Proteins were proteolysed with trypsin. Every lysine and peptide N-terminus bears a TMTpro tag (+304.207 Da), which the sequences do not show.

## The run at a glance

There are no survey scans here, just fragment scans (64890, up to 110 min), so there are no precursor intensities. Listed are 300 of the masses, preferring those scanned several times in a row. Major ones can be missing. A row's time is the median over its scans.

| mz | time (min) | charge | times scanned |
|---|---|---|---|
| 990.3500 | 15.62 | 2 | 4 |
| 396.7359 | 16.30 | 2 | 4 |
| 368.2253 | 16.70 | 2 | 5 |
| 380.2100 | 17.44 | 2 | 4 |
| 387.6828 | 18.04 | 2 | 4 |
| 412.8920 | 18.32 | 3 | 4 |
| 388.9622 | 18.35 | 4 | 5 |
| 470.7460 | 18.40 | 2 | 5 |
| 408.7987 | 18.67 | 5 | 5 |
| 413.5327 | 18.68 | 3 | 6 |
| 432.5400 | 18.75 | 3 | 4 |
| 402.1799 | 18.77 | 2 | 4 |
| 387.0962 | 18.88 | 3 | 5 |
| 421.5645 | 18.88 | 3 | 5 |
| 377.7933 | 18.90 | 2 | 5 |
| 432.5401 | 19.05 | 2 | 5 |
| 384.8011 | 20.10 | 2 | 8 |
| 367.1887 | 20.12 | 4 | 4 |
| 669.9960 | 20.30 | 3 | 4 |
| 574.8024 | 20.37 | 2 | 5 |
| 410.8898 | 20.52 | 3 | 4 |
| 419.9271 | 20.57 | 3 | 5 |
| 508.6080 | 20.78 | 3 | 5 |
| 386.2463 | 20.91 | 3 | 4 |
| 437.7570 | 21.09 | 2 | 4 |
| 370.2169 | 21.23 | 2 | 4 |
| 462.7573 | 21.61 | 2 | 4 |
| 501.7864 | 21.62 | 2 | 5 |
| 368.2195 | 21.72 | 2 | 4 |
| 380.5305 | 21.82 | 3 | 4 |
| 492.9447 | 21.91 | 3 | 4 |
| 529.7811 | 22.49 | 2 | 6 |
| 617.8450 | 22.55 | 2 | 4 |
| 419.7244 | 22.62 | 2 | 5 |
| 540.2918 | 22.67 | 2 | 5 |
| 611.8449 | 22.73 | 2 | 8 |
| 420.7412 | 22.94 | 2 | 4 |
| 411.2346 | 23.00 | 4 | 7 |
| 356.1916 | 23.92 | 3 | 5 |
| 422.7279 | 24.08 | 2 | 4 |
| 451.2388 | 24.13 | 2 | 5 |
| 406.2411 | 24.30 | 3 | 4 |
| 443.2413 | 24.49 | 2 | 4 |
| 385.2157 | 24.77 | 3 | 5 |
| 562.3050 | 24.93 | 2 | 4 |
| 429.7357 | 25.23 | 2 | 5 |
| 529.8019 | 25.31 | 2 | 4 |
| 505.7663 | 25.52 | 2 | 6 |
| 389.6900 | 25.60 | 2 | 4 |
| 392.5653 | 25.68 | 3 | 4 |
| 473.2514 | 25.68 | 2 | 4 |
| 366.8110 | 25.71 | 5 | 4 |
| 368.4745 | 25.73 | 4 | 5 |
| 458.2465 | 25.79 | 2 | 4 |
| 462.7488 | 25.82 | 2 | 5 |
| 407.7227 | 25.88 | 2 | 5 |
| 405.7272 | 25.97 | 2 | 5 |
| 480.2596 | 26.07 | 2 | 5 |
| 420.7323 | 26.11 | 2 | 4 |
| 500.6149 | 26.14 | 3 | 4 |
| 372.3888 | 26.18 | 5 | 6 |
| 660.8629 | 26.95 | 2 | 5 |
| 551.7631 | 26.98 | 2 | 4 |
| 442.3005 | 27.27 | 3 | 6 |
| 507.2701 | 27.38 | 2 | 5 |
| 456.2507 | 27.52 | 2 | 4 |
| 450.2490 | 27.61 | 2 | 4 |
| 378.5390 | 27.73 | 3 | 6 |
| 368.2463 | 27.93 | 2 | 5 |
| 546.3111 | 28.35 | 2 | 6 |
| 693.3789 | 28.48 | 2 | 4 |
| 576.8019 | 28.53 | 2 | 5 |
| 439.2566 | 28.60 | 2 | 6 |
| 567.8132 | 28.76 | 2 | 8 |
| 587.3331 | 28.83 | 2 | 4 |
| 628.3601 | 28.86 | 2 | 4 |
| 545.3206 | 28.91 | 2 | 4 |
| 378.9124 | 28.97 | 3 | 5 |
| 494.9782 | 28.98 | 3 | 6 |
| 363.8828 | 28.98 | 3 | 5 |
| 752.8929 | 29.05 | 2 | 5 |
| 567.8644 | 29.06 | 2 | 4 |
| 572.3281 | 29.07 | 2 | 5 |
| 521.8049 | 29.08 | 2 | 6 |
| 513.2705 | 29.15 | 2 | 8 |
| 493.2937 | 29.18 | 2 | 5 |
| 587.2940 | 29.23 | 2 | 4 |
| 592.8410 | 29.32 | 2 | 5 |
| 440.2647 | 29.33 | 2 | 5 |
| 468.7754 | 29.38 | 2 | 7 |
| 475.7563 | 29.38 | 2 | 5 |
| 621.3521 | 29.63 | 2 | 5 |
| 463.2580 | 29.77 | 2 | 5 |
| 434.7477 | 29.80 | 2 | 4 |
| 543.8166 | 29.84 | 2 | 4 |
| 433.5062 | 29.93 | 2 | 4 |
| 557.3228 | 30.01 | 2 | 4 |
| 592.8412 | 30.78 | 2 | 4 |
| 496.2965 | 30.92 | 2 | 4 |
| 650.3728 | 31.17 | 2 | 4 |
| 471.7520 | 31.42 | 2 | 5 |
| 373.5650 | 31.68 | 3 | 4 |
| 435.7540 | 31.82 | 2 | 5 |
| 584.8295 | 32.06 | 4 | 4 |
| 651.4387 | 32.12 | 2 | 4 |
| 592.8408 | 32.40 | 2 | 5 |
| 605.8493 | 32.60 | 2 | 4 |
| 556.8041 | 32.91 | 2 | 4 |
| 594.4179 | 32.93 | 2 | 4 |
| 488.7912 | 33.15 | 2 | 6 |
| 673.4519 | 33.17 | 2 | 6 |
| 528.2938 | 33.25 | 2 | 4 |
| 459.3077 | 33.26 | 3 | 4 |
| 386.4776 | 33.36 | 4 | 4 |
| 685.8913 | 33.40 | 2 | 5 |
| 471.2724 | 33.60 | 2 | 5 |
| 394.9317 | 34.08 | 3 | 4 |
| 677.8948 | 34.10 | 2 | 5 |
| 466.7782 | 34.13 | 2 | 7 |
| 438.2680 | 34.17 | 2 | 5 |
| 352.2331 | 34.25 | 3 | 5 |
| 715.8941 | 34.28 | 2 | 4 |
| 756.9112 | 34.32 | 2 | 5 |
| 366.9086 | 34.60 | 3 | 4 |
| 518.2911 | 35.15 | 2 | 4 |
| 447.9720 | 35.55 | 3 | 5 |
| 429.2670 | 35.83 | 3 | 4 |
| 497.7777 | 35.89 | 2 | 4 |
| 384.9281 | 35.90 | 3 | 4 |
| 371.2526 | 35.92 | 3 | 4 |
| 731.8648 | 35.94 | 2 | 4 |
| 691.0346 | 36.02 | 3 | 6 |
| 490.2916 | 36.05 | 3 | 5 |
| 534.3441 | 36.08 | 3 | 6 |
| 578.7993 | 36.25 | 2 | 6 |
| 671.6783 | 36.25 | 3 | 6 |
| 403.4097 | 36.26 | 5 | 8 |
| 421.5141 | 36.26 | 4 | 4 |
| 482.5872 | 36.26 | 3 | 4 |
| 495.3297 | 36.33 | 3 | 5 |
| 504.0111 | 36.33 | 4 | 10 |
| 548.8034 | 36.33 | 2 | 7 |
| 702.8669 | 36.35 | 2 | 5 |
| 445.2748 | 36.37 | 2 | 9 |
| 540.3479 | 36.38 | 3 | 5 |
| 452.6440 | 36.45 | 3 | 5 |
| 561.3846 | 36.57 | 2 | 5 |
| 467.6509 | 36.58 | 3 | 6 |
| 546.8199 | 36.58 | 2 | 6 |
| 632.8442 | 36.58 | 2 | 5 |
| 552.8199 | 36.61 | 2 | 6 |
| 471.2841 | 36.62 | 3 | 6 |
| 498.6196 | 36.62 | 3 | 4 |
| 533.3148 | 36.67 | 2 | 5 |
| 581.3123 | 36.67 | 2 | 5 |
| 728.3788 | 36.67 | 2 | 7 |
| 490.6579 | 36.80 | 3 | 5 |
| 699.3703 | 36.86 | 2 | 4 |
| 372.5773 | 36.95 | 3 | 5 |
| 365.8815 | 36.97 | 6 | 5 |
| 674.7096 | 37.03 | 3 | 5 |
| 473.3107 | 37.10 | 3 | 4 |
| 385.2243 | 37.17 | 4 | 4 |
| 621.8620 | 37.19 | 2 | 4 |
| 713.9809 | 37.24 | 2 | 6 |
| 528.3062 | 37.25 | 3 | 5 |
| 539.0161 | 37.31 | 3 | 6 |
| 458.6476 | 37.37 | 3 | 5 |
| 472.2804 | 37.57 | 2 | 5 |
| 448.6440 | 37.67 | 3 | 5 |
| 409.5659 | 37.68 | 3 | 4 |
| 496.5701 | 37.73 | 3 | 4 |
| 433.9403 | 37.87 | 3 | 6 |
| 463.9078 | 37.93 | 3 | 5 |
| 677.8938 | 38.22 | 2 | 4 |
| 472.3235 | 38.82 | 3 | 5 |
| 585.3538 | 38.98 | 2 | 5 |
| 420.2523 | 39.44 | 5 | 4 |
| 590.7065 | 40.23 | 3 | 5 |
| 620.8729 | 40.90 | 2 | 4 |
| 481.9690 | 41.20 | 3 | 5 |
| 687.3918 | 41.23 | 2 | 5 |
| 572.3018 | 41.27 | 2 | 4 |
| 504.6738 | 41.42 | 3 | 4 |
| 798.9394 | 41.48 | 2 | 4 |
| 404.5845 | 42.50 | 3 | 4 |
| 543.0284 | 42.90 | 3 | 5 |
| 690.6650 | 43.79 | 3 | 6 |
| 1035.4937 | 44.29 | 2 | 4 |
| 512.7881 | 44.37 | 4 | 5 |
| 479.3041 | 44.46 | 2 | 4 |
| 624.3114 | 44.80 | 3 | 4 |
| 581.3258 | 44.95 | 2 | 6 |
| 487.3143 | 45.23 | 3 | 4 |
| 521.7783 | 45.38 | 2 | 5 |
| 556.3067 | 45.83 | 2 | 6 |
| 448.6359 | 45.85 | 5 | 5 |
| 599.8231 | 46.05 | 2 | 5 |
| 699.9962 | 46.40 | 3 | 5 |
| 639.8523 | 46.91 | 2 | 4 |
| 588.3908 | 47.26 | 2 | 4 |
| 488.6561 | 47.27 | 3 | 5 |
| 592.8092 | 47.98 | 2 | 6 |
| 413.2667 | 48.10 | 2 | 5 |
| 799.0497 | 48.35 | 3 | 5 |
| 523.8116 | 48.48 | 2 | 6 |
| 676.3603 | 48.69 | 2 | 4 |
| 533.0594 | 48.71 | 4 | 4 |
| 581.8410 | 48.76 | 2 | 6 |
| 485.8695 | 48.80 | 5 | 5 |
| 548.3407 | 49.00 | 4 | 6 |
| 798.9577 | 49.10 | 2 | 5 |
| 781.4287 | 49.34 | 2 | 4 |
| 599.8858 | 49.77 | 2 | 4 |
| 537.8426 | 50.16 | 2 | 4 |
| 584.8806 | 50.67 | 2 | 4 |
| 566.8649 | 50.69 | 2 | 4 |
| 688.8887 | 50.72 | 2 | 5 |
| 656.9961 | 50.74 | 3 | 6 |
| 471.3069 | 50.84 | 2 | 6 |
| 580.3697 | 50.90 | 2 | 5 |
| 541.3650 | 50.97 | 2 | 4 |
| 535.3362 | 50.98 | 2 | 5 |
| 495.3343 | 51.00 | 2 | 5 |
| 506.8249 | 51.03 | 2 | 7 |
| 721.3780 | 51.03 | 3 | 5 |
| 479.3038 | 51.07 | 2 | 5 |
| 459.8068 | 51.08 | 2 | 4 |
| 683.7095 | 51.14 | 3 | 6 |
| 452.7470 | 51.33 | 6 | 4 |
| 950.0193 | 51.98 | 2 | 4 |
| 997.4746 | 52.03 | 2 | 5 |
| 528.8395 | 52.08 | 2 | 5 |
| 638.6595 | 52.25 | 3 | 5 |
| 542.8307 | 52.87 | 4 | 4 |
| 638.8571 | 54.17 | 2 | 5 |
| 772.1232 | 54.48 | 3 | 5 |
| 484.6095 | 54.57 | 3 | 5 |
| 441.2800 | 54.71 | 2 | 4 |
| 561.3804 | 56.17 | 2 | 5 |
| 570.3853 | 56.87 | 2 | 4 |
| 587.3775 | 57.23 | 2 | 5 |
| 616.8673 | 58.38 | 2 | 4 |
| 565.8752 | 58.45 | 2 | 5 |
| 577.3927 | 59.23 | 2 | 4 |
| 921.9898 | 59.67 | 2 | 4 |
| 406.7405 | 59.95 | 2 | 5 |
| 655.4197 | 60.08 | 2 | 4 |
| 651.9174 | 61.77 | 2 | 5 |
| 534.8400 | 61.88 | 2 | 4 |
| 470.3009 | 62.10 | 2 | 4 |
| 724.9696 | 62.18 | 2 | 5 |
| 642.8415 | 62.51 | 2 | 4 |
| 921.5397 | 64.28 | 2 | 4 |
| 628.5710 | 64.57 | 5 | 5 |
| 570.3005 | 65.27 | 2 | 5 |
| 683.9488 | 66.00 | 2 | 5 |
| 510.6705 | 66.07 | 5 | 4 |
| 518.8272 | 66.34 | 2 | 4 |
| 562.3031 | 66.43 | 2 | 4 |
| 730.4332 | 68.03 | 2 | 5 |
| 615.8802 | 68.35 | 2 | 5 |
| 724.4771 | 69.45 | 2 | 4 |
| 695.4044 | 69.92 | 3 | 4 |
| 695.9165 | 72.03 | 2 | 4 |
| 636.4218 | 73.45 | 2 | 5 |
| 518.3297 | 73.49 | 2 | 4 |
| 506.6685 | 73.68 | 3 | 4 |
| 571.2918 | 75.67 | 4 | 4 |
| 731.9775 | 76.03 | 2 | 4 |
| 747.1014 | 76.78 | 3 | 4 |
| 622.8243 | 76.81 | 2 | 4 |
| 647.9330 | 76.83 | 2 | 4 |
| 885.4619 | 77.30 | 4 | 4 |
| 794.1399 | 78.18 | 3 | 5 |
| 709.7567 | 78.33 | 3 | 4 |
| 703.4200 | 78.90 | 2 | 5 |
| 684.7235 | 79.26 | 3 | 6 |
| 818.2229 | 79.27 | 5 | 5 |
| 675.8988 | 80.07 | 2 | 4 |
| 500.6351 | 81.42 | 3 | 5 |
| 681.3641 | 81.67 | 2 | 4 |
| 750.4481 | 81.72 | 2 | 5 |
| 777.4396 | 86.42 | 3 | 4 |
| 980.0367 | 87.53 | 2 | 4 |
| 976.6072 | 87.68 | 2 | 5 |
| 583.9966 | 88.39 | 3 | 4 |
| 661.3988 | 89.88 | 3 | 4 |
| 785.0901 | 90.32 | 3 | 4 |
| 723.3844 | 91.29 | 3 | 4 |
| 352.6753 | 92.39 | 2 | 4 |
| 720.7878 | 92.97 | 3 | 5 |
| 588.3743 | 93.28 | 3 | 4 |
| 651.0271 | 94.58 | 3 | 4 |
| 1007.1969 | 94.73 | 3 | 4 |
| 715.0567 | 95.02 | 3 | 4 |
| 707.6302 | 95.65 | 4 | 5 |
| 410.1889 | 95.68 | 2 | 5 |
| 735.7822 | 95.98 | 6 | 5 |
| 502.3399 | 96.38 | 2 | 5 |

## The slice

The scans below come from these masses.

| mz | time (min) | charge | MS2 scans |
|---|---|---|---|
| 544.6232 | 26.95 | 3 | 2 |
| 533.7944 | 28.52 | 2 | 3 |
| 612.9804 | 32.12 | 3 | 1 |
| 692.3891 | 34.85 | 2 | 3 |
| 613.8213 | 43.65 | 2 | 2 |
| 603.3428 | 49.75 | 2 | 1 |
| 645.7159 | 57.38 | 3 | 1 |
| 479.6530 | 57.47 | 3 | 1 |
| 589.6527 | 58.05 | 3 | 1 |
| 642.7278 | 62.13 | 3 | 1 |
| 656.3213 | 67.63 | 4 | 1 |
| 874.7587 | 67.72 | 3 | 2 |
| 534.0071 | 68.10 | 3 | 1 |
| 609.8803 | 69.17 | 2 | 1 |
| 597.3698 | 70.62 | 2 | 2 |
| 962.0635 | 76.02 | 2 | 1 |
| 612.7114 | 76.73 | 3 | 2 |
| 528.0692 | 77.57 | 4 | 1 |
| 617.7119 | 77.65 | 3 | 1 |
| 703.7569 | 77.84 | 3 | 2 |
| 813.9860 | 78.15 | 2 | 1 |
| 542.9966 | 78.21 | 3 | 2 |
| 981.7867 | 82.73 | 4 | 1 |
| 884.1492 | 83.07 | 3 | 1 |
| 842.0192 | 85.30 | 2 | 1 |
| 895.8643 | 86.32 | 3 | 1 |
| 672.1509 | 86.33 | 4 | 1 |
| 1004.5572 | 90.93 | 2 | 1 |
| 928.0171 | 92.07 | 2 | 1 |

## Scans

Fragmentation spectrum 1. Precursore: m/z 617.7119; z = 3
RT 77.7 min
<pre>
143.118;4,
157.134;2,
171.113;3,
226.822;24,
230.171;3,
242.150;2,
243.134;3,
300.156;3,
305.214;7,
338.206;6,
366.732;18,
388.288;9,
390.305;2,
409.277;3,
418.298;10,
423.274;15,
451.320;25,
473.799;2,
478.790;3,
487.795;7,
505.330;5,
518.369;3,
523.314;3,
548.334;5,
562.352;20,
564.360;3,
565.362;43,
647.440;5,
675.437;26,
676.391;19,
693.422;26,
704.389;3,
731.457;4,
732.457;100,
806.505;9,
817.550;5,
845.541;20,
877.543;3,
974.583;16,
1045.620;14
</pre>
Assignments: 451.32 y1 +K, 565.36 y2 +N, 693.42 y3 +Q, 806.51 y4 +L, 877.54 y5 +A, 418.30 b1 +I, 505.33 b2 +S, 562.35 b3 +G, 675.44 b4 +I, 732.46 b5 +G, 845.54 b6 +I, 974.58 b7 +E, 1045.62 b8 +A, 548.33 y2-NH3, 676.39 y3-NH3, 390.31 a1, 647.44 a4, 817.55 a6, 143.12 int. GI-CO, 171.11 int. GI, 242.15 int. LQ, 243.13 int. IE, 300.16 int. GIE, 305.21 tag ion
Candidate sequences:
1. ISGIGIEALQNK: 99%

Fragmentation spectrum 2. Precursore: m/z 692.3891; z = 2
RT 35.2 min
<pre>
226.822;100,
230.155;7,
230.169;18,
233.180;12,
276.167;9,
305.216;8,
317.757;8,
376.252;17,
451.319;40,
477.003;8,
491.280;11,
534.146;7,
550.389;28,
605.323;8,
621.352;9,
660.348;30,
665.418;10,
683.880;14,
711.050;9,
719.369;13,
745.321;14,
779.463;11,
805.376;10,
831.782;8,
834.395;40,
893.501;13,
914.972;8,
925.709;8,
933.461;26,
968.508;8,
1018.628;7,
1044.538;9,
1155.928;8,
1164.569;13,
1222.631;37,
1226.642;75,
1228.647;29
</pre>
Assignments: 451.32 y1 +K, 550.39 y2 +V, 665.42 y3 +D, 779.46 y4 +N, 893.50 y5 +N, 376.25 b1 +A, 491.28 b2 +N(deam), 605.32 b3 +N, 719.37 b4 +N, 834.40 b5 +D, 933.46 b6 +V, 683.88 parent-NH3(2+), 305.22 tag ion
Candidate sequences:
1. AN(deam)NNDVK: 99%

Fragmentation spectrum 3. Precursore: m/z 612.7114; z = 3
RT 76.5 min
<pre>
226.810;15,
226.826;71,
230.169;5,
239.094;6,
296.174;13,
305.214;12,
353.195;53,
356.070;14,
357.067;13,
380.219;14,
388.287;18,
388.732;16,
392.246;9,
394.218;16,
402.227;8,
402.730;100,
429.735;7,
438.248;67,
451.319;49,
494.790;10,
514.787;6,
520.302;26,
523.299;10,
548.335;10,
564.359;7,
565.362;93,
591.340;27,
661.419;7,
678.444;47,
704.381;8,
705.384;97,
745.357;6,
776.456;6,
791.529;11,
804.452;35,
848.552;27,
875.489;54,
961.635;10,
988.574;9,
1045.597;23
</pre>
Assignments: 451.32 y1 +K, 565.36 y2 +N, 678.44 y3 +L, 791.53 y4 +L, 848.55 y5 +G, 961.64 y6 +L, 392.25 b1 +S, 520.30 b2 +Q, 591.34 b3 +A, 705.38 b4 +N, 804.45 b5 +V, 875.49 b6 +A, 988.57 b7 +L, 1045.60 b8 +G, 548.34 y2-NH3, 661.42 y3-NH3, 776.46 a5, 305.21 tag ion
Candidate sequences:
1. SQANVALGLLNK: 99%

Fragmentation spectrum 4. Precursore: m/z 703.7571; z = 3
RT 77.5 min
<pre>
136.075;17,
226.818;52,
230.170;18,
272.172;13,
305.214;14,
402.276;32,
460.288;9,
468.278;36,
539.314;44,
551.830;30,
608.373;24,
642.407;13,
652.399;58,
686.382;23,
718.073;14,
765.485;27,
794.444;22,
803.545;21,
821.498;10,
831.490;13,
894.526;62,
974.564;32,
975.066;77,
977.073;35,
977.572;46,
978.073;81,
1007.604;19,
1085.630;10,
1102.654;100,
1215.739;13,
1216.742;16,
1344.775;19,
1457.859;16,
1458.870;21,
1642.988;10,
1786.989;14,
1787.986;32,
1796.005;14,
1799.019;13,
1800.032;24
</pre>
Assignments: 272.17 y2 +PR, 803.55 y4 +KV, 402.28 y4(2+), 1102.65 y7 +PSD, 551.83 y7(2+), 1215.74 y8 +I, 608.37 y8(2+), 1344.78 y9 +E, 1457.86 y10 +L, 821.50 y12(2+) +AL, 468.28 b1 +Y, 539.31 b2 +A, 652.40 b3 +L, 765.49 b4 +L, 894.53 b5 +E, 1007.60 b6 +I, 1085.63 y7-NH3, 831.49 int. PSDKV, 136.08 Imm-Y, 305.21 tag ion, 1216.74 y8 iso1, 1458.87 y10 iso1
Candidate sequences:
1. YALLEIPSDKVPR: 99%

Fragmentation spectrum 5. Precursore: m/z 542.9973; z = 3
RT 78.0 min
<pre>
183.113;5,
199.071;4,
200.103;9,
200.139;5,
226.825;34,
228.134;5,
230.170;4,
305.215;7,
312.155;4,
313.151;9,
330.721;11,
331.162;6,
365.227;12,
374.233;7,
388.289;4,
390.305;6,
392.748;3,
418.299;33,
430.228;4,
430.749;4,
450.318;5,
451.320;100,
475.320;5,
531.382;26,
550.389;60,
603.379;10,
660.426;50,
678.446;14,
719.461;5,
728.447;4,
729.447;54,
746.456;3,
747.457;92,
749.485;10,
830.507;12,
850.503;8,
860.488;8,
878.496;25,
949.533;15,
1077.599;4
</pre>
Assignments: 451.32 y1 +K, 550.39 y2 +V, 678.45 y3 +Q, 749.49 y4 +A, 418.30 b1 +I, 531.38 b2 +L, 660.43 b3 +E, 747.46 b4 +S, 878.50 b5 +M, 949.53 b6 +A, 1077.60 b7 +Q, 729.45 b4-H2O, 860.49 b5-H2O, 390.31 a1, 719.46 a4, 850.50 a5, 200.10 int. AQ, 200.14 int. QV-CO, 228.13 int. QV, 305.22 tag ion
Candidate sequences:
1. ILESMAQVK: 99%

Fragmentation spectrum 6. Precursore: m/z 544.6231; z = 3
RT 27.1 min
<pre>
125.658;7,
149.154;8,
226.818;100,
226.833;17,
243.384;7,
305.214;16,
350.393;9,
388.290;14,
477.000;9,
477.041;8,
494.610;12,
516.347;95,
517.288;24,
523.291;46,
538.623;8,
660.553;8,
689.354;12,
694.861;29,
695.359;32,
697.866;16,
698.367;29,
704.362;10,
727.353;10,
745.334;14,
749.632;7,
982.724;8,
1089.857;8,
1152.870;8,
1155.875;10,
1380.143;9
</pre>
Assignments: no assignments
Candidate sequences: not identified

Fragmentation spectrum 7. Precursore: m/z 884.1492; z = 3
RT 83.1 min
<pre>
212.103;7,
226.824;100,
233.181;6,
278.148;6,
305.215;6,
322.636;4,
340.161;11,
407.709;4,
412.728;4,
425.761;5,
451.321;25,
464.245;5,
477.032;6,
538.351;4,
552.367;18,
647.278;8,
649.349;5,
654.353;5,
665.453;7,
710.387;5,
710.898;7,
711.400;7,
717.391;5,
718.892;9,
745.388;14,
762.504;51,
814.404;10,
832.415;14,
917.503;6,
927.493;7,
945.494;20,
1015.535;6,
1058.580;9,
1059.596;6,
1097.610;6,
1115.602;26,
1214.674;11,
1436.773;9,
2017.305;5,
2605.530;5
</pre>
Assignments: 451.32 y1 +K, 552.37 y2 +T, 665.45 y3 +L, 762.50 y4 +P, 1097.61 y7 +N(deam)GY, 1436.77 y10 +PNQ, 718.89 y10(2+), 745.39 b4, 832.42 b5 +S, 945.49 b6 +L, 1058.58 b7 +L, 1115.60 b8 +G, 1214.67 b9 +V, 710.39 y10-NH3(2+), 814.40 b5-H2O, 927.49 b6-H2O, 717.39 a4, 917.50 a6, 212.10 int. PN, 340.16 int. PNQ, 305.22 tag ion
Candidate sequences:
1. GYGYSLLGVPNQN(deam)GYPLTK: 85%
2. something else: 15%

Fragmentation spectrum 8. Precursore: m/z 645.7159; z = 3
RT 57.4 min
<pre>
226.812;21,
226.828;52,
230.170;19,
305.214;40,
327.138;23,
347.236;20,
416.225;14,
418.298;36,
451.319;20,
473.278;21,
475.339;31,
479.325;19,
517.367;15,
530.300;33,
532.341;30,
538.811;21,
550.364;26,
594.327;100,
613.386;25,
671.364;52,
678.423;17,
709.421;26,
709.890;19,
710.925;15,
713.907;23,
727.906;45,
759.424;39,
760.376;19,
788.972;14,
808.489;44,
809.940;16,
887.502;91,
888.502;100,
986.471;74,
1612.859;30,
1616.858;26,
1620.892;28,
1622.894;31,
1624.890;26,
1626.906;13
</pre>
Assignments: 416.23 y4, 760.38 y7 +NMV, 986.47 y9 +PE, 709.89 y10(2+) +K, 759.42 y11(2+) +V, 418.30 b1 +I, 517.37 b2 +V, 475.34 b3(2+) +K, 710.93 b7(2+), 788.97 b9(2+) +VG, 305.21 tag ion
Candidate sequences:
1. IVKPENMVGPSR: 99%

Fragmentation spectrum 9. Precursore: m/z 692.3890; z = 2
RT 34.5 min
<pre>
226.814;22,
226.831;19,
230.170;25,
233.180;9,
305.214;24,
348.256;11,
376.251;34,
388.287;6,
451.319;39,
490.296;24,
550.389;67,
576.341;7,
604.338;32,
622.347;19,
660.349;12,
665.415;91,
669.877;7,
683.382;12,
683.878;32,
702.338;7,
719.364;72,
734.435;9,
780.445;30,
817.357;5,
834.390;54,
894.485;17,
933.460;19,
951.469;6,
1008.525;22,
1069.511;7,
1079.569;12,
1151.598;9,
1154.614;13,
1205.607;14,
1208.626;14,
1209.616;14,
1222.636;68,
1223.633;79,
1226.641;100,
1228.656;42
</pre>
Same precursor as scan 2. A modification may sit on another residue here, which would move the fragments between the two sites. Shared peaks include that scan's b1, b4, b5, b6, y1, y2 and y3.
Assignments: 451.32 y1 +K, 550.39 y2 +V, 665.42 y3 +D, 780.45 y4 +N(deam), 894.49 y5 +N, 1008.53 y6 +N, 376.25 b1 +A, 490.30 b2 +N, 604.34 b3 +N, 719.36 b4 +N(deam), 834.39 b5 +D, 933.46 b6 +V, 702.34 b4-NH3, 348.26 a1, 576.34 a3, 683.38 parent-H2O(2+), 683.88 parent-NH3(2+), 305.21 tag ion
Candidate sequences:
1. ANNN(deam)DVK: 99%

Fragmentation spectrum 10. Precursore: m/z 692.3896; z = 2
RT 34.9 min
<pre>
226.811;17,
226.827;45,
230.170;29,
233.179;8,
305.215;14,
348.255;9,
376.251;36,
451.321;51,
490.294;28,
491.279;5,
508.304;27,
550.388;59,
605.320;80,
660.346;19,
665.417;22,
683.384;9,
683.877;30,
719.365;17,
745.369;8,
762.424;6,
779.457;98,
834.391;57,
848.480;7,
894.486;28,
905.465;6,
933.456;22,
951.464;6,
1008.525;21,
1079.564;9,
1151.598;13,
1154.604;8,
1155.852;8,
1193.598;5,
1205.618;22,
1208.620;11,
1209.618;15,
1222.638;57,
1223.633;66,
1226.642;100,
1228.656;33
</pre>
The same precursor as scan 2 and at about the same time. A modification may sit on another residue here, which would move the fragments between the two sites. Shared peaks include scan 2's b3, b4, b5, b6, y1, y2, y3 and y4.
Assignments: 451.32 y1 +K, 550.39 y2 +V, 665.42 y3 +D, 779.46 y4 +N, 894.49 y5 +N(deam), 1008.53 y6 +N, 376.25 b1 +A, 490.29 b2 +N, 605.32 b3 +N(deam), 719.37 b4 +N, 834.39 b5 +D, 933.46 b6 +V, 762.42 y4-NH3, 348.26 a1, 905.47 a6, 683.38 parent-H2O(2+), 683.88 parent-NH3(2+), 305.22 tag ion
Candidate sequences:
1. ANN(deam)NDVK: 99%

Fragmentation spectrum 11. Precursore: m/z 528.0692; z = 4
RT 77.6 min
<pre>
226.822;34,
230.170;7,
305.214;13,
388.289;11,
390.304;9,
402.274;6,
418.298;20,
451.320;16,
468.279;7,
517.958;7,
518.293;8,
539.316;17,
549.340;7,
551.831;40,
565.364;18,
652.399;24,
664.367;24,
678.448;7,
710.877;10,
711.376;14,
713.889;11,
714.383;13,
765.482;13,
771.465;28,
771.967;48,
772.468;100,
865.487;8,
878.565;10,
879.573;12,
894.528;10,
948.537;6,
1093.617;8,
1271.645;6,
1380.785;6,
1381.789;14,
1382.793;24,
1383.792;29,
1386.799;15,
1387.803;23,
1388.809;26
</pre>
The same neutral mass as scan 4, in a different charge state and at about the same time. The peaks in common include that scan's b1, b2, b3, b4, b5, y4(2+) and y7(2+).
Assignments: 402.27 y4(2+), 551.83 y7(2+) +PSD, 468.28 b1 +Y, 539.32 b2 +A, 652.40 b3 +L, 765.48 b4 +L, 894.53 b5 +E, 305.21 tag ion
Candidate sequences:
1. YALLEIPSDKVPR: 99%

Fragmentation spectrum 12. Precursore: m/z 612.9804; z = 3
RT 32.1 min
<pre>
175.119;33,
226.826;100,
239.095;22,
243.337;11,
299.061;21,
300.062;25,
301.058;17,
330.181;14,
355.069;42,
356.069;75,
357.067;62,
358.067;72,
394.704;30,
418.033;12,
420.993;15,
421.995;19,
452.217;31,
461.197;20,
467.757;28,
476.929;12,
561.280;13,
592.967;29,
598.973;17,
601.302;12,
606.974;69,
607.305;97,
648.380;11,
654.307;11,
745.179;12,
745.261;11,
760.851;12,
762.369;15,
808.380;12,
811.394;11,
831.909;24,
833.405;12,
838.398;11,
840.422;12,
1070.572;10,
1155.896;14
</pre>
Assignments: 175.12 y1 +R, 330.18 y5(2+), 394.70 y6(2+) +E, 452.22 y7(2+) +D, 467.76 b6(2+), 654.31 b9(2+) +DEE, 831.91 b12(2+) +AQR, 648.38 b3-NH3, 606.97 parent-H2O(3+), 607.31 parent-NH3(3+)
Candidate sequences:
1. RGFPGDDEEAQRR: 70%
2. something else: 30%

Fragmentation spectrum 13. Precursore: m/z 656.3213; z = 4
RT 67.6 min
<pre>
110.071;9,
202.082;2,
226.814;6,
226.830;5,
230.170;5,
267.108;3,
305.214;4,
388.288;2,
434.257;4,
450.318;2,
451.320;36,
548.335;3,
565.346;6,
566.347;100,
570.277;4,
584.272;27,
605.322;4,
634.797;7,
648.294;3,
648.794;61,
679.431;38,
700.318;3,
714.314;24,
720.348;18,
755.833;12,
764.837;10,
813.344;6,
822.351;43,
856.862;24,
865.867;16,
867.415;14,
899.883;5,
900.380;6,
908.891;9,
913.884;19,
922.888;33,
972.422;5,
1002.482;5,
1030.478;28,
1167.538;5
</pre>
Assignments: 451.32 y1 +K, 566.35 y2 +D, 679.43 y3 +I, 434.26 b1 +E, 605.32 b3 +GN, 720.35 b4 +D, 867.42 b5 +F, 1030.48 b6 +Y, 1167.54 b7 +H, 584.27 b7(2+), 648.79 b8(2+) +E, 714.31 b9(2+) +M, 764.84 b10(2+) +T, 822.35 b11(2+) +D, 865.87 b12(2+) +S, 922.89 b13(2+) +N, 972.42 b14(2+) +V, 548.34 y2-H2O, 755.83 b10-H2O(2+), 813.34 b11-H2O(2+), 856.86 b12-H2O(2+), 913.88 b13-H2O(2+), 1002.48 a6, 202.08 int. SN, 267.11 int. HE, 110.07 Imm-H, 305.21 tag ion
Candidate sequences:
1. EGNDFYHEMTDSNVIDK: 99%

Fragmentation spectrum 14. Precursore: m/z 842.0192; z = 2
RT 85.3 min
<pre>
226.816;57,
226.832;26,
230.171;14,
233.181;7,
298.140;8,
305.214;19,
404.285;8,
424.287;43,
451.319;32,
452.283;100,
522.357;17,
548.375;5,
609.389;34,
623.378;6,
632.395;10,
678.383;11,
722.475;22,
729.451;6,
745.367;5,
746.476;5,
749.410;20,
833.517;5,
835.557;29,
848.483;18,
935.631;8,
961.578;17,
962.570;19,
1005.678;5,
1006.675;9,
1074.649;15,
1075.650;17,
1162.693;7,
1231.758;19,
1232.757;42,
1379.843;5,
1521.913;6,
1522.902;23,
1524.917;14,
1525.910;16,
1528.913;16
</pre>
Assignments: 451.32 y1 +K, 522.36 y2 +A, 609.39 y3 +S, 722.48 y4 +L, 835.56 y5 +L, 1231.76 y9, 452.28 b1 +F, 678.38 b3 +PE, 749.41 b4 +A, 848.48 b5 +V, 961.58 b6 +L, 1074.65 b7 +L, 424.29 a1, 833.52 parent-NH3(2+), 298.14 int. PEA, 623.38 int. PEAVLL, 305.21 tag ion, 1075.65 b7 iso1
Candidate sequences:
1. FPEAVLLSAK: 99%

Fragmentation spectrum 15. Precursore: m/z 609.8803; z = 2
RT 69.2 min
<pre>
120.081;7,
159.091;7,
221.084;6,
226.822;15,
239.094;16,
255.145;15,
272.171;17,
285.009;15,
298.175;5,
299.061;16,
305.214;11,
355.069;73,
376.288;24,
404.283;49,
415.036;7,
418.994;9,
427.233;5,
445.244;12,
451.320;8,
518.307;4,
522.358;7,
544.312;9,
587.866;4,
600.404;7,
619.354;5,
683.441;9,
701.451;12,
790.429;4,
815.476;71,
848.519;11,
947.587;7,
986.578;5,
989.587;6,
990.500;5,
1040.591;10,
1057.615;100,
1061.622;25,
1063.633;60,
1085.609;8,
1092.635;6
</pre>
Assignments: 272.17 y2 +PR, 518.31 y4 +FV, 619.35 y5 +T, 815.48 y7 +PV, 404.28 b1 +V, 600.40 b3 +PV, 701.45 b4 +T, 848.52 b5 +F, 947.59 b6 +V, 255.15 y2-NH3, 683.44 b4-H2O, 376.29 a1, 298.18 int. PVT, 445.24 int. PVTF, 544.31 int. PVTFV, 120.08 Imm-F, 305.21 tag ion
Candidate sequences:
1. VPVTFVPR: 99%

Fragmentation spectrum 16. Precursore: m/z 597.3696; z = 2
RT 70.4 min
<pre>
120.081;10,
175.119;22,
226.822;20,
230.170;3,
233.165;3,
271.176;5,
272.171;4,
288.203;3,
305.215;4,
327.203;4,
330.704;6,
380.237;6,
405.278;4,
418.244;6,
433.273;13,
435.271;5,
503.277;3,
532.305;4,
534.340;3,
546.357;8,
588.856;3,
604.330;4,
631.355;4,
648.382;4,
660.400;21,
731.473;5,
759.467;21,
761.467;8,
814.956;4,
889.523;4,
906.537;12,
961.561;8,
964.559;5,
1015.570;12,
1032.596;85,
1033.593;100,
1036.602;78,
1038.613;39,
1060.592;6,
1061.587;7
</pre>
Assignments: 175.12 y1 +R, 288.20 y2 +L, 435.27 y3 +F, 534.34 y4 +V, 648.38 y5 +N, 761.47 y6 +I, 433.27 b1 +Q, 546.36 b2 +I, 660.40 b3 +N, 759.47 b4 +V, 906.54 b5 +F, 271.18 y2-NH3, 418.24 y3-NH3, 631.36 y5-NH3, 405.28 a1, 731.47 a4, 588.86 parent-NH3(2+), 327.20 int. INV, 120.08 Imm-F, 305.22 tag ion
Candidate sequences:
1. QINVFLR: 99%

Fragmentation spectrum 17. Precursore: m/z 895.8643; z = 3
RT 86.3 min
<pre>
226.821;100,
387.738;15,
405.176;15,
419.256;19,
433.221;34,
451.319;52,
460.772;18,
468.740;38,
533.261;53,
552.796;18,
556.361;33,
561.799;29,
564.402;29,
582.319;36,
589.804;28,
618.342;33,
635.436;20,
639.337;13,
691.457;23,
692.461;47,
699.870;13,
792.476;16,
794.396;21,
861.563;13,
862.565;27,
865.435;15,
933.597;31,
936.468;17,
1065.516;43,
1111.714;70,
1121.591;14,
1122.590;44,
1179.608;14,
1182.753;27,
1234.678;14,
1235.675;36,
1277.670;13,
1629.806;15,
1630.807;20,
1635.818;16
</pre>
Assignments: 451.32 y1 +K, 1111.71 y4 +PMK, 556.36 y4(2+), 1182.75 y5 +A, 419.26 b1 +N, 582.32 b2 +Y, 794.40 b4 +PD, 865.44 b5 +A, 936.47 b6 +A, 1065.52 b7 +E, 1277.67 b9 +LV
Candidate sequences:
1. NYPDAAELVLLAPMKK: 99%

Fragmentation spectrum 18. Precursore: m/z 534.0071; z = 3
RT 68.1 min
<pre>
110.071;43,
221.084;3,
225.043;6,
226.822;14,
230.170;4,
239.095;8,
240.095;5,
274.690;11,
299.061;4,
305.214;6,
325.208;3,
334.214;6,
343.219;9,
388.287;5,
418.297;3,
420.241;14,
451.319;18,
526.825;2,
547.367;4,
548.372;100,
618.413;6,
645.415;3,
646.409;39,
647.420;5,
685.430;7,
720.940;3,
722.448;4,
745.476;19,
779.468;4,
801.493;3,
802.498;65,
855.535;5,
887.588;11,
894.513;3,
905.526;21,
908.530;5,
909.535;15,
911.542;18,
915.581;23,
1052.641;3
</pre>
Assignments: 451.32 y1 +K, 548.37 y2 +P, 274.69 y2(2+), 685.43 y3 +H, 343.22 y3(2+), 855.54 y5 +GI, 420.24 b1 +D, 646.41 b3 +LL, 745.48 b4 +V, 802.50 b5 +G, 915.58 b6 +I, 1052.64 b7 +H, 526.83 b7(2+), 618.41 a3, 887.59 a6, 110.07 Imm-H, 305.21 tag ion
Candidate sequences:
1. DLLVGIHPK: 99%

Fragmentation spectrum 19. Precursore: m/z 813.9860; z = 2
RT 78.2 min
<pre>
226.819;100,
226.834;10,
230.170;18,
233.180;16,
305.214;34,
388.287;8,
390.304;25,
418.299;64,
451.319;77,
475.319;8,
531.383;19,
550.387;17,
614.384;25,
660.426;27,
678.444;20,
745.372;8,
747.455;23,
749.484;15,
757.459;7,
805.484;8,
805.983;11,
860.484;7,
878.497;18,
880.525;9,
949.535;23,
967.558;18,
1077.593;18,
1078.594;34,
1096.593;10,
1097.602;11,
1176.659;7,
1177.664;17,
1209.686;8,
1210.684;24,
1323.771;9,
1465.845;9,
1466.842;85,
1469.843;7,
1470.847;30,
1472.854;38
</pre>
Same neutral mass as scan 5, in a different charge state and at about the same time. The peaks in common include that scan's b4, b5, b6, b7, y1, y2, y3 and y4.
Assignments: 451.32 y1 +K, 550.39 y2 +V, 678.44 y3 +Q, 749.48 y4 +A, 880.53 y5 +M, 967.56 y6 +S, 1096.59 y7 +E, 1209.69 y8 +L, 418.30 b1 +I, 531.38 b2 +L, 660.43 b3 +E, 747.46 b4 +S, 878.50 b5 +M, 949.54 b6 +A, 1077.59 b7 +Q, 1176.66 b8 +V, 1078.59 y7-H2O, 860.48 b5-H2O, 390.30 a1, 805.48 parent-NH3(2+), 305.21 tag ion, 805.98 parent-NH3(2+) iso1, 1097.60 y7 iso1
Candidate sequences:
1. ILESMAQVK: 90%

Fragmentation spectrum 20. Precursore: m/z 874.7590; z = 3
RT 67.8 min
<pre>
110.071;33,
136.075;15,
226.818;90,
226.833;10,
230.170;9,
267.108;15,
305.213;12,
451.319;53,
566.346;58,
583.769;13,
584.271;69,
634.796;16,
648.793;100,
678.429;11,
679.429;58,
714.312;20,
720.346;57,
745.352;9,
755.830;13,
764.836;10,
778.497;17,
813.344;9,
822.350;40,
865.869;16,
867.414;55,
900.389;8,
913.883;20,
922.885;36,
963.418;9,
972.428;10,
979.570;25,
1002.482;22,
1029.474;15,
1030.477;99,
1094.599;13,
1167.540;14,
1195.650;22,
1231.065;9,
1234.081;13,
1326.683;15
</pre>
Same neutral mass as scan 13, at another charge and at about the same time. Recurring here: that scan's b10(2+), b11(2+), b12(2+), b13(2+), b14(2+), y1, y2 and y3.
Assignments: 451.32 y1 +K, 566.35 y2 +D, 679.43 y3 +I, 778.50 y4 +V, 979.57 y6 +SN, 1094.60 y7 +D, 1195.65 y8 +T, 1326.68 y9 +M, 720.35 b4, 867.41 b5 +F, 1030.48 b6 +Y, 1167.54 b7 +H, 584.27 b7(2+), 648.79 b8(2+) +E, 714.31 b9(2+) +M, 764.84 b10(2+) +T, 822.35 b11(2+) +D, 865.87 b12(2+) +S, 922.89 b13(2+) +N, 972.43 b14(2+) +V, 755.83 b10-H2O(2+), 813.34 b11-H2O(2+), 913.88 b13-H2O(2+), 963.42 b14-H2O(2+), 1002.48 a6, 267.11 int. HE, 110.07 Imm-H, 136.08 Imm-Y, 305.21 tag ion
Candidate sequences:
1. EGNDFYHEMTDSNVIDK: 99%

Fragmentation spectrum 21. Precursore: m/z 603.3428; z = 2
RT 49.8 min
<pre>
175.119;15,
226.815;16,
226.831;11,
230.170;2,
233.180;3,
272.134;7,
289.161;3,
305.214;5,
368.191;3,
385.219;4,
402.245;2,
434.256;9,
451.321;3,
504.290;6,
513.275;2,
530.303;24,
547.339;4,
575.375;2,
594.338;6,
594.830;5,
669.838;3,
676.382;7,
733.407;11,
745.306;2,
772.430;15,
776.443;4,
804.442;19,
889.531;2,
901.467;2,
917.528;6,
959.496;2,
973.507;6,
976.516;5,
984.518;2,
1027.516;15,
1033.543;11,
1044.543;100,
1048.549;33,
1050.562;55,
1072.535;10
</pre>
Assignments: 175.12 y1 +R, 289.16 y2 +N, 402.25 y3 +L, 530.30 y5 +GA, 772.43 y7 +LE, 434.26 b1 +E, 547.34 b2 +L, 676.38 b3 +E, 733.41 b4 +G, 804.44 b5 +A, 917.53 b6 +L, 272.13 y2-NH3, 385.22 y3-NH3, 513.28 y5-NH3, 776.44 a5, 889.53 a6, 594.34 parent-H2O(2+), 594.83 parent-NH3(2+), 305.21 tag ion
Candidate sequences:
1. ELEGALNR: 99%

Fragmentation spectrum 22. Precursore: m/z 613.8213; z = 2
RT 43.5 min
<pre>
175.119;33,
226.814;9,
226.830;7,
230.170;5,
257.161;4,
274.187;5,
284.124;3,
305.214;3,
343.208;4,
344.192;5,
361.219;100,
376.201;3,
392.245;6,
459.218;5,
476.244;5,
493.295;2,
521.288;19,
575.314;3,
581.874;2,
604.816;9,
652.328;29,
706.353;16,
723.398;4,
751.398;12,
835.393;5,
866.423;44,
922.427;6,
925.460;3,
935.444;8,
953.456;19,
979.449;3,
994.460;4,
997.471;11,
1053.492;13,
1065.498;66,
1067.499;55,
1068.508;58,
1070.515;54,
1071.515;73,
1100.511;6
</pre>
Assignments: 175.12 y1 +R, 274.19 y2 +V, 361.22 y3 +S, 476.24 y4 +D, 575.31 y5 +V, 706.35 y6 +M, 835.39 y7 +E, 392.25 b1 +S, 521.29 b2 +E, 652.33 b3 +M, 751.40 b4 +V, 866.42 b5 +D, 953.46 b6 +S, 257.16 y2-NH3, 343.21 y3-H2O, 344.19 y3-NH3, 459.22 y4-NH3, 935.44 b6-H2O, 493.30 a2, 723.40 a4, 925.46 a6, 604.82 parent-H2O(2+), 305.21 tag ion
Candidate sequences:
1. SEMVDSVR: 99%

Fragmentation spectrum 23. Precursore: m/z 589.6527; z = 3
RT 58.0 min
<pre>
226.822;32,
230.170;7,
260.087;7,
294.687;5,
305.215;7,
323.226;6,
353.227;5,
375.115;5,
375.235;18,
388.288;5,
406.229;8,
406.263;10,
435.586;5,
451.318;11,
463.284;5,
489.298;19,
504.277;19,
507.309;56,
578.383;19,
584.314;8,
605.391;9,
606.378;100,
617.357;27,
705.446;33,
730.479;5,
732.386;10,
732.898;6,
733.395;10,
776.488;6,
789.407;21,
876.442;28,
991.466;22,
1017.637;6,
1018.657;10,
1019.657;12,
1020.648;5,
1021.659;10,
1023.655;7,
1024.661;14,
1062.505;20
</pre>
Assignments: 375.24 y3 +SIR, 504.28 y4 +E, 617.36 y5 +I, 732.39 y6 +D, 789.41 y7 +G, 876.44 y8 +S, 991.47 y9 +D, 1062.51 y10 +A, 406.26 b1 +T, 507.31 b2 +T, 606.38 b3 +V, 705.45 b4 +V, 776.49 b5 +A, 489.30 b2-H2O, 578.38 a3, 260.09 int. DSG, 375.12 int. DSGD, 305.22 tag ion
Candidate sequences:
1. TTVVADSGDIESIR: 99%

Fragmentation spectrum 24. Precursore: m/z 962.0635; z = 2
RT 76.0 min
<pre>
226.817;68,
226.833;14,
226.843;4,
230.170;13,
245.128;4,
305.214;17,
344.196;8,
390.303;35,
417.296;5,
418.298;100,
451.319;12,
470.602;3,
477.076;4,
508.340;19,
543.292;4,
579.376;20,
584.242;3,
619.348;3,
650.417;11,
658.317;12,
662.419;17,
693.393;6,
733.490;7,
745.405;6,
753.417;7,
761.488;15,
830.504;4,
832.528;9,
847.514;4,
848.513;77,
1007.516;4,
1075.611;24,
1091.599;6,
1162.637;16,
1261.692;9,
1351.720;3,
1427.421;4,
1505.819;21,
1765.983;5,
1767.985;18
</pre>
Assignments: 451.32 y1 +K, 508.34 y2 +G, 579.38 y3 +A, 650.42 y4 +A, 848.51 y6 +PT, 1091.60 y8 +QD, 1162.64 y9 +A, 1261.69 y10 +V, 1505.82 y12 +PF, 753.42 y12(2+), 418.30 b1 +L, 662.42 b3 +PF, 761.49 b4 +V, 832.53 b5 +A, 1075.61 b7 +QD, 830.50 y6-H2O, 390.30 a1, 733.49 a4, 245.13 int. PF, 344.20 int. PFV, 543.29 int. PFVAQ, 658.32 int. PFVAQD, 305.21 tag ion
Candidate sequences:
1. LPFVAQDPTAAGK: 99%

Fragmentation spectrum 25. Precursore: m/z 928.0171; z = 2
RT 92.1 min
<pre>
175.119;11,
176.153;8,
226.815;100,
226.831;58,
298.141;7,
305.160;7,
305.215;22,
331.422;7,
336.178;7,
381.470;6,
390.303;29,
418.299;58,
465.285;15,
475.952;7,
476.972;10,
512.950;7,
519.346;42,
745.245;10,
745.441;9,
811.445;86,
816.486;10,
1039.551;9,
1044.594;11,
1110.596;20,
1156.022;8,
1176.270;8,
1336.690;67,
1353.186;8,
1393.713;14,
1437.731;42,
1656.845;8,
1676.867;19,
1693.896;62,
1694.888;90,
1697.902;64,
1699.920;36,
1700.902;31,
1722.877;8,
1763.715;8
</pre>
Assignments: 175.12 y1 +R, 811.45 y7, 1039.55 y9 +LD, 1110.60 y10 +A, 1336.69 y12 +PE, 1437.73 y13 +T, 418.30 b1 +I, 519.35 b2 +T, 745.44 b4 +PE, 816.49 b5 +A, 1044.59 b7 +LD, 305.16 y2-NH3, 390.30 a1, 298.14 int. PEA, 305.22 tag ion
Candidate sequences:
1. ITPEALDAAVTFFR: 90%

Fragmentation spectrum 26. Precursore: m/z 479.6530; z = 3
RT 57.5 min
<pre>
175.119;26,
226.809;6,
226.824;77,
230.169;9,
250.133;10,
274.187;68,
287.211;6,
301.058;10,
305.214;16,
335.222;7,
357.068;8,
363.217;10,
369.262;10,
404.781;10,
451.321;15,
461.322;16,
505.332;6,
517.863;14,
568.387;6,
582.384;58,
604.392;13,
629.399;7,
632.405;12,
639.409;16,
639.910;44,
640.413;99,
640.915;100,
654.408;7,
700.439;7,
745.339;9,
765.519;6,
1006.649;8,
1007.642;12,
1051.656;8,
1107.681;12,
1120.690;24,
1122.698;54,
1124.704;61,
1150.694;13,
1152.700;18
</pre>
Assignments: 175.12 y1 +R, 274.19 y2 +V, 629.40 y5 +LLE, 700.44 y6 +A, 369.26 b1(2+) +K, 404.78 b2(2+) +A, 461.32 b3(2+) +L, 517.86 b4(2+) +L, 582.38 b5(2+) +E, 305.21 tag ion
Candidate sequences:
1. KALLEVR: 98%

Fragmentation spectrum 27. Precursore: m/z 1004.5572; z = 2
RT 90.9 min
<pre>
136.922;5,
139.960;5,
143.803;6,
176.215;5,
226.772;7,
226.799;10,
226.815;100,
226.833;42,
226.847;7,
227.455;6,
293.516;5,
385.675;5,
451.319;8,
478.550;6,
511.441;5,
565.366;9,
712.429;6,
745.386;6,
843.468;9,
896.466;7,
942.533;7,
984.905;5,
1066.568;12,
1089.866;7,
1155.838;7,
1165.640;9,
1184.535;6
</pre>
Assignments: 451.32 y1 +K, 712.43 y4 +FGG, 843.47 y5 +M, 942.53 y6 +V, 565.37 b2 +FI, 896.47 b5 +SDE, 1066.57 b7 +VA, 1165.64 b8 +V
Candidate sequences:
1. FISDEVAVMFGGK: 99%

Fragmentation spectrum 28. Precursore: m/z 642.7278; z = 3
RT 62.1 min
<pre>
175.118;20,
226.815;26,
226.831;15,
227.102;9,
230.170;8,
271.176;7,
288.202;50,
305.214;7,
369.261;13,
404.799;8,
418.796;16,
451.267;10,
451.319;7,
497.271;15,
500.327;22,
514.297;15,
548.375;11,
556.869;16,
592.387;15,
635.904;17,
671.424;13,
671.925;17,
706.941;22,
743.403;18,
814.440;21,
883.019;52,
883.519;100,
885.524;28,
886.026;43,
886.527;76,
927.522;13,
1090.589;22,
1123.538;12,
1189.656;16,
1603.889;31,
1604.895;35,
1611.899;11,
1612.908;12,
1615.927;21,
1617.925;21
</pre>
Assignments: 175.12 y1 +R, 288.20 y2 +I, 514.30 y4 +PE, 743.40 y7 +SAA, 814.44 y8 +A, 927.52 y9 +L, 1090.59 y10 +Y, 1189.66 y11 +V, 369.26 b1(2+) +K, 418.80 b2(2+) +V, 500.33 b3(2+) +Y, 556.87 b4(2+) +L, 592.39 b5(2+) +A, 635.90 b6(2+) +S, 671.42 b7(2+) +A, 706.94 b8(2+) +A, 271.18 y2-NH3, 497.27 y4-NH3, 305.21 tag ion, 671.93 b7(2+) iso1
Candidate sequences:
1. KVYLASAAPEIR: 99%

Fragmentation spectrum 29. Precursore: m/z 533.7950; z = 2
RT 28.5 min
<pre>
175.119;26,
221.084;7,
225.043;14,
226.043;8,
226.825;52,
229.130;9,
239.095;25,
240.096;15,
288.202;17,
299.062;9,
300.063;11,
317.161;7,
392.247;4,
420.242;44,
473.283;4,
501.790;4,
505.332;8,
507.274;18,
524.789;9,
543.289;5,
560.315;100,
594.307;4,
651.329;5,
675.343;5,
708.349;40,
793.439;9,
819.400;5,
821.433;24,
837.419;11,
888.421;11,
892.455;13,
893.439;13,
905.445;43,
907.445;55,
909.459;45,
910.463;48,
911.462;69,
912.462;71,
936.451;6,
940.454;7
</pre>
Assignments: 175.12 y1 +R, 473.28 y5, 560.32 y6 +S, 675.34 y7 +D, 392.25 b1 +S, 507.27 b2 +D, 594.31 b3 +S, 651.33 b4 +G, 708.35 b5 +G, 821.43 b6 +L, 229.13 y2-NH3, 543.29 y6-NH3, 793.44 a6, 524.79 parent-H2O(2+)
Candidate sequences:
1. SDSGGLAR: 99%

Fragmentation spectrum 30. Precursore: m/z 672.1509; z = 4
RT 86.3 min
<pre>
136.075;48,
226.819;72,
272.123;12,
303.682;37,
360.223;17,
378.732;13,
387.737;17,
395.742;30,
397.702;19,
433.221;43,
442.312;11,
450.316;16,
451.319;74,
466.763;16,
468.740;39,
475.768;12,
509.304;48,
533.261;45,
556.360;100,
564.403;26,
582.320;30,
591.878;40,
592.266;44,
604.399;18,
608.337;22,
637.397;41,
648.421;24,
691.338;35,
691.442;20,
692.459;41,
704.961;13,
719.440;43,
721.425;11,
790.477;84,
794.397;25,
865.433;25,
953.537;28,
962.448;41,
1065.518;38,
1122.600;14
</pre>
The same neutral mass as scan 17, in a different charge state and at about the same time. Shared peaks include scan 17's b2, b4, b5, b7, y1 and y4(2+).
Assignments: 451.32 y1 +K, 442.31 y2(2+) +K, 556.36 y4(2+) +PM, 591.88 y5(2+) +A, 648.42 y6(2+) +L, 704.96 y7(2+) +L, 582.32 b2 +NY, 794.40 b4 +PD, 865.43 b5 +A, 1065.52 b7 +AE, 272.12 int. AAE, 136.08 Imm-Y
Candidate sequences:
1. NYPDAAELVLLAPMKK: 99%

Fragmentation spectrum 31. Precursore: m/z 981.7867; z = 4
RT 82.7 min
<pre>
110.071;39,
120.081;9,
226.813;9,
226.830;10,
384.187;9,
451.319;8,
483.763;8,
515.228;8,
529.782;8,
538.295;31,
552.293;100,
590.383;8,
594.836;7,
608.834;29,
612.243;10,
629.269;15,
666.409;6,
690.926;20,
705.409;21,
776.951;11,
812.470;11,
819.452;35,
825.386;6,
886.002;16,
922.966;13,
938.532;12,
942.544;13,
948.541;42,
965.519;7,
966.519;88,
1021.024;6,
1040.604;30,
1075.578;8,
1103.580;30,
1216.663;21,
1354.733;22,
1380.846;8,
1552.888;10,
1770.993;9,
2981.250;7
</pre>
Assignments: 451.32 y1 +K, 666.41 y3 +NT, 948.54 y6 +PGQ, 1380.85 y7 +K, 690.93 y7(2+), 1552.89 y9 +GD, 776.95 y9(2+), 812.47 y10(2+) +A, 1770.99 y11 +F, 886.00 y11(2+), 942.54 y12(2+) +I, 1040.60 y14(2+) +PV, 1354.73 y20(2+), 590.38 b3 +TLA, 705.41 b4 +D, 819.45 b5 +N, 966.52 b6 +F, 1103.58 b7 +H, 552.29 b7(2+), 1216.66 b8 +I, 608.83 b8(2+), 922.97 b14(2+), 1021.02 b16(2+) +PV, 1075.58 a7, 384.19 int. PATN, 515.23 int. PATNM, 629.27 int. PATNMN, 110.07 Imm-H, 120.08 Imm-F
Candidate sequences:
1. TLADNFHIPATNMNPVIFAGDKPGQNTK: 99%

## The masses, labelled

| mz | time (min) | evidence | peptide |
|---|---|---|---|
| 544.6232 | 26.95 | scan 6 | not assigned |
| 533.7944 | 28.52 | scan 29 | SDSGGLAR |
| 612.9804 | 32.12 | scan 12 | RGFPGDDEEAQRR (uncertain) |
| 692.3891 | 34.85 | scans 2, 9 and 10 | ANNN(deam)DVK |
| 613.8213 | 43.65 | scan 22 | SEMVDSVR |
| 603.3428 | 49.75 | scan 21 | ELEGALNR |
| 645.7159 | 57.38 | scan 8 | IVKPENMVGPSR |
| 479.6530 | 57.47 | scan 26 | KALLEVR |
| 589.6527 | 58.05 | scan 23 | TTVVADSGDIESIR |
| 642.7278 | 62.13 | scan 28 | KVYLASAAPEIR |
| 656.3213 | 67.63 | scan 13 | EGNDFYHEMTDSNVIDK |
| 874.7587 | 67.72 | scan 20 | EGNDFYHEMTDSNVIDK |
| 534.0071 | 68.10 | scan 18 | DLLVGIHPK |
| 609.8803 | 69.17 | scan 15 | VPVTFVPR |
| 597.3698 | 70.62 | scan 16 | QINVFLR |
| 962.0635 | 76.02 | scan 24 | LPFVAQDPTAAGK |
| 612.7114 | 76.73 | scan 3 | SQANVALGLLNK |
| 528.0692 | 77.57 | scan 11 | YALLEIPSDKVPR |
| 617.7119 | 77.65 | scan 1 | ISGIGIEALQNK |
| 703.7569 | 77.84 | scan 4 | YALLEIPSDKVPR |
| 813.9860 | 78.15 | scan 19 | ILESMAQVK |
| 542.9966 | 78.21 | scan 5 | ILESMAQVK |
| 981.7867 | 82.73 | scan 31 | TLADNFHIPATNMNPVIFAGDKPGQNTK |
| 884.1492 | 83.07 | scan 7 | GYGYSLLGVPNQN(deam)GYPLTK |
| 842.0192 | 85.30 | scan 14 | FPEAVLLSAK |
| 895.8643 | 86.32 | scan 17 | NYPDAAELVLLAPMKK |
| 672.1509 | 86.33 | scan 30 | NYPDAAELVLLAPMKK |
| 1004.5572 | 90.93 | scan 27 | FISDEVAVMFGGK |
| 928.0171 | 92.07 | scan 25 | ITPEALDAAVTFFR |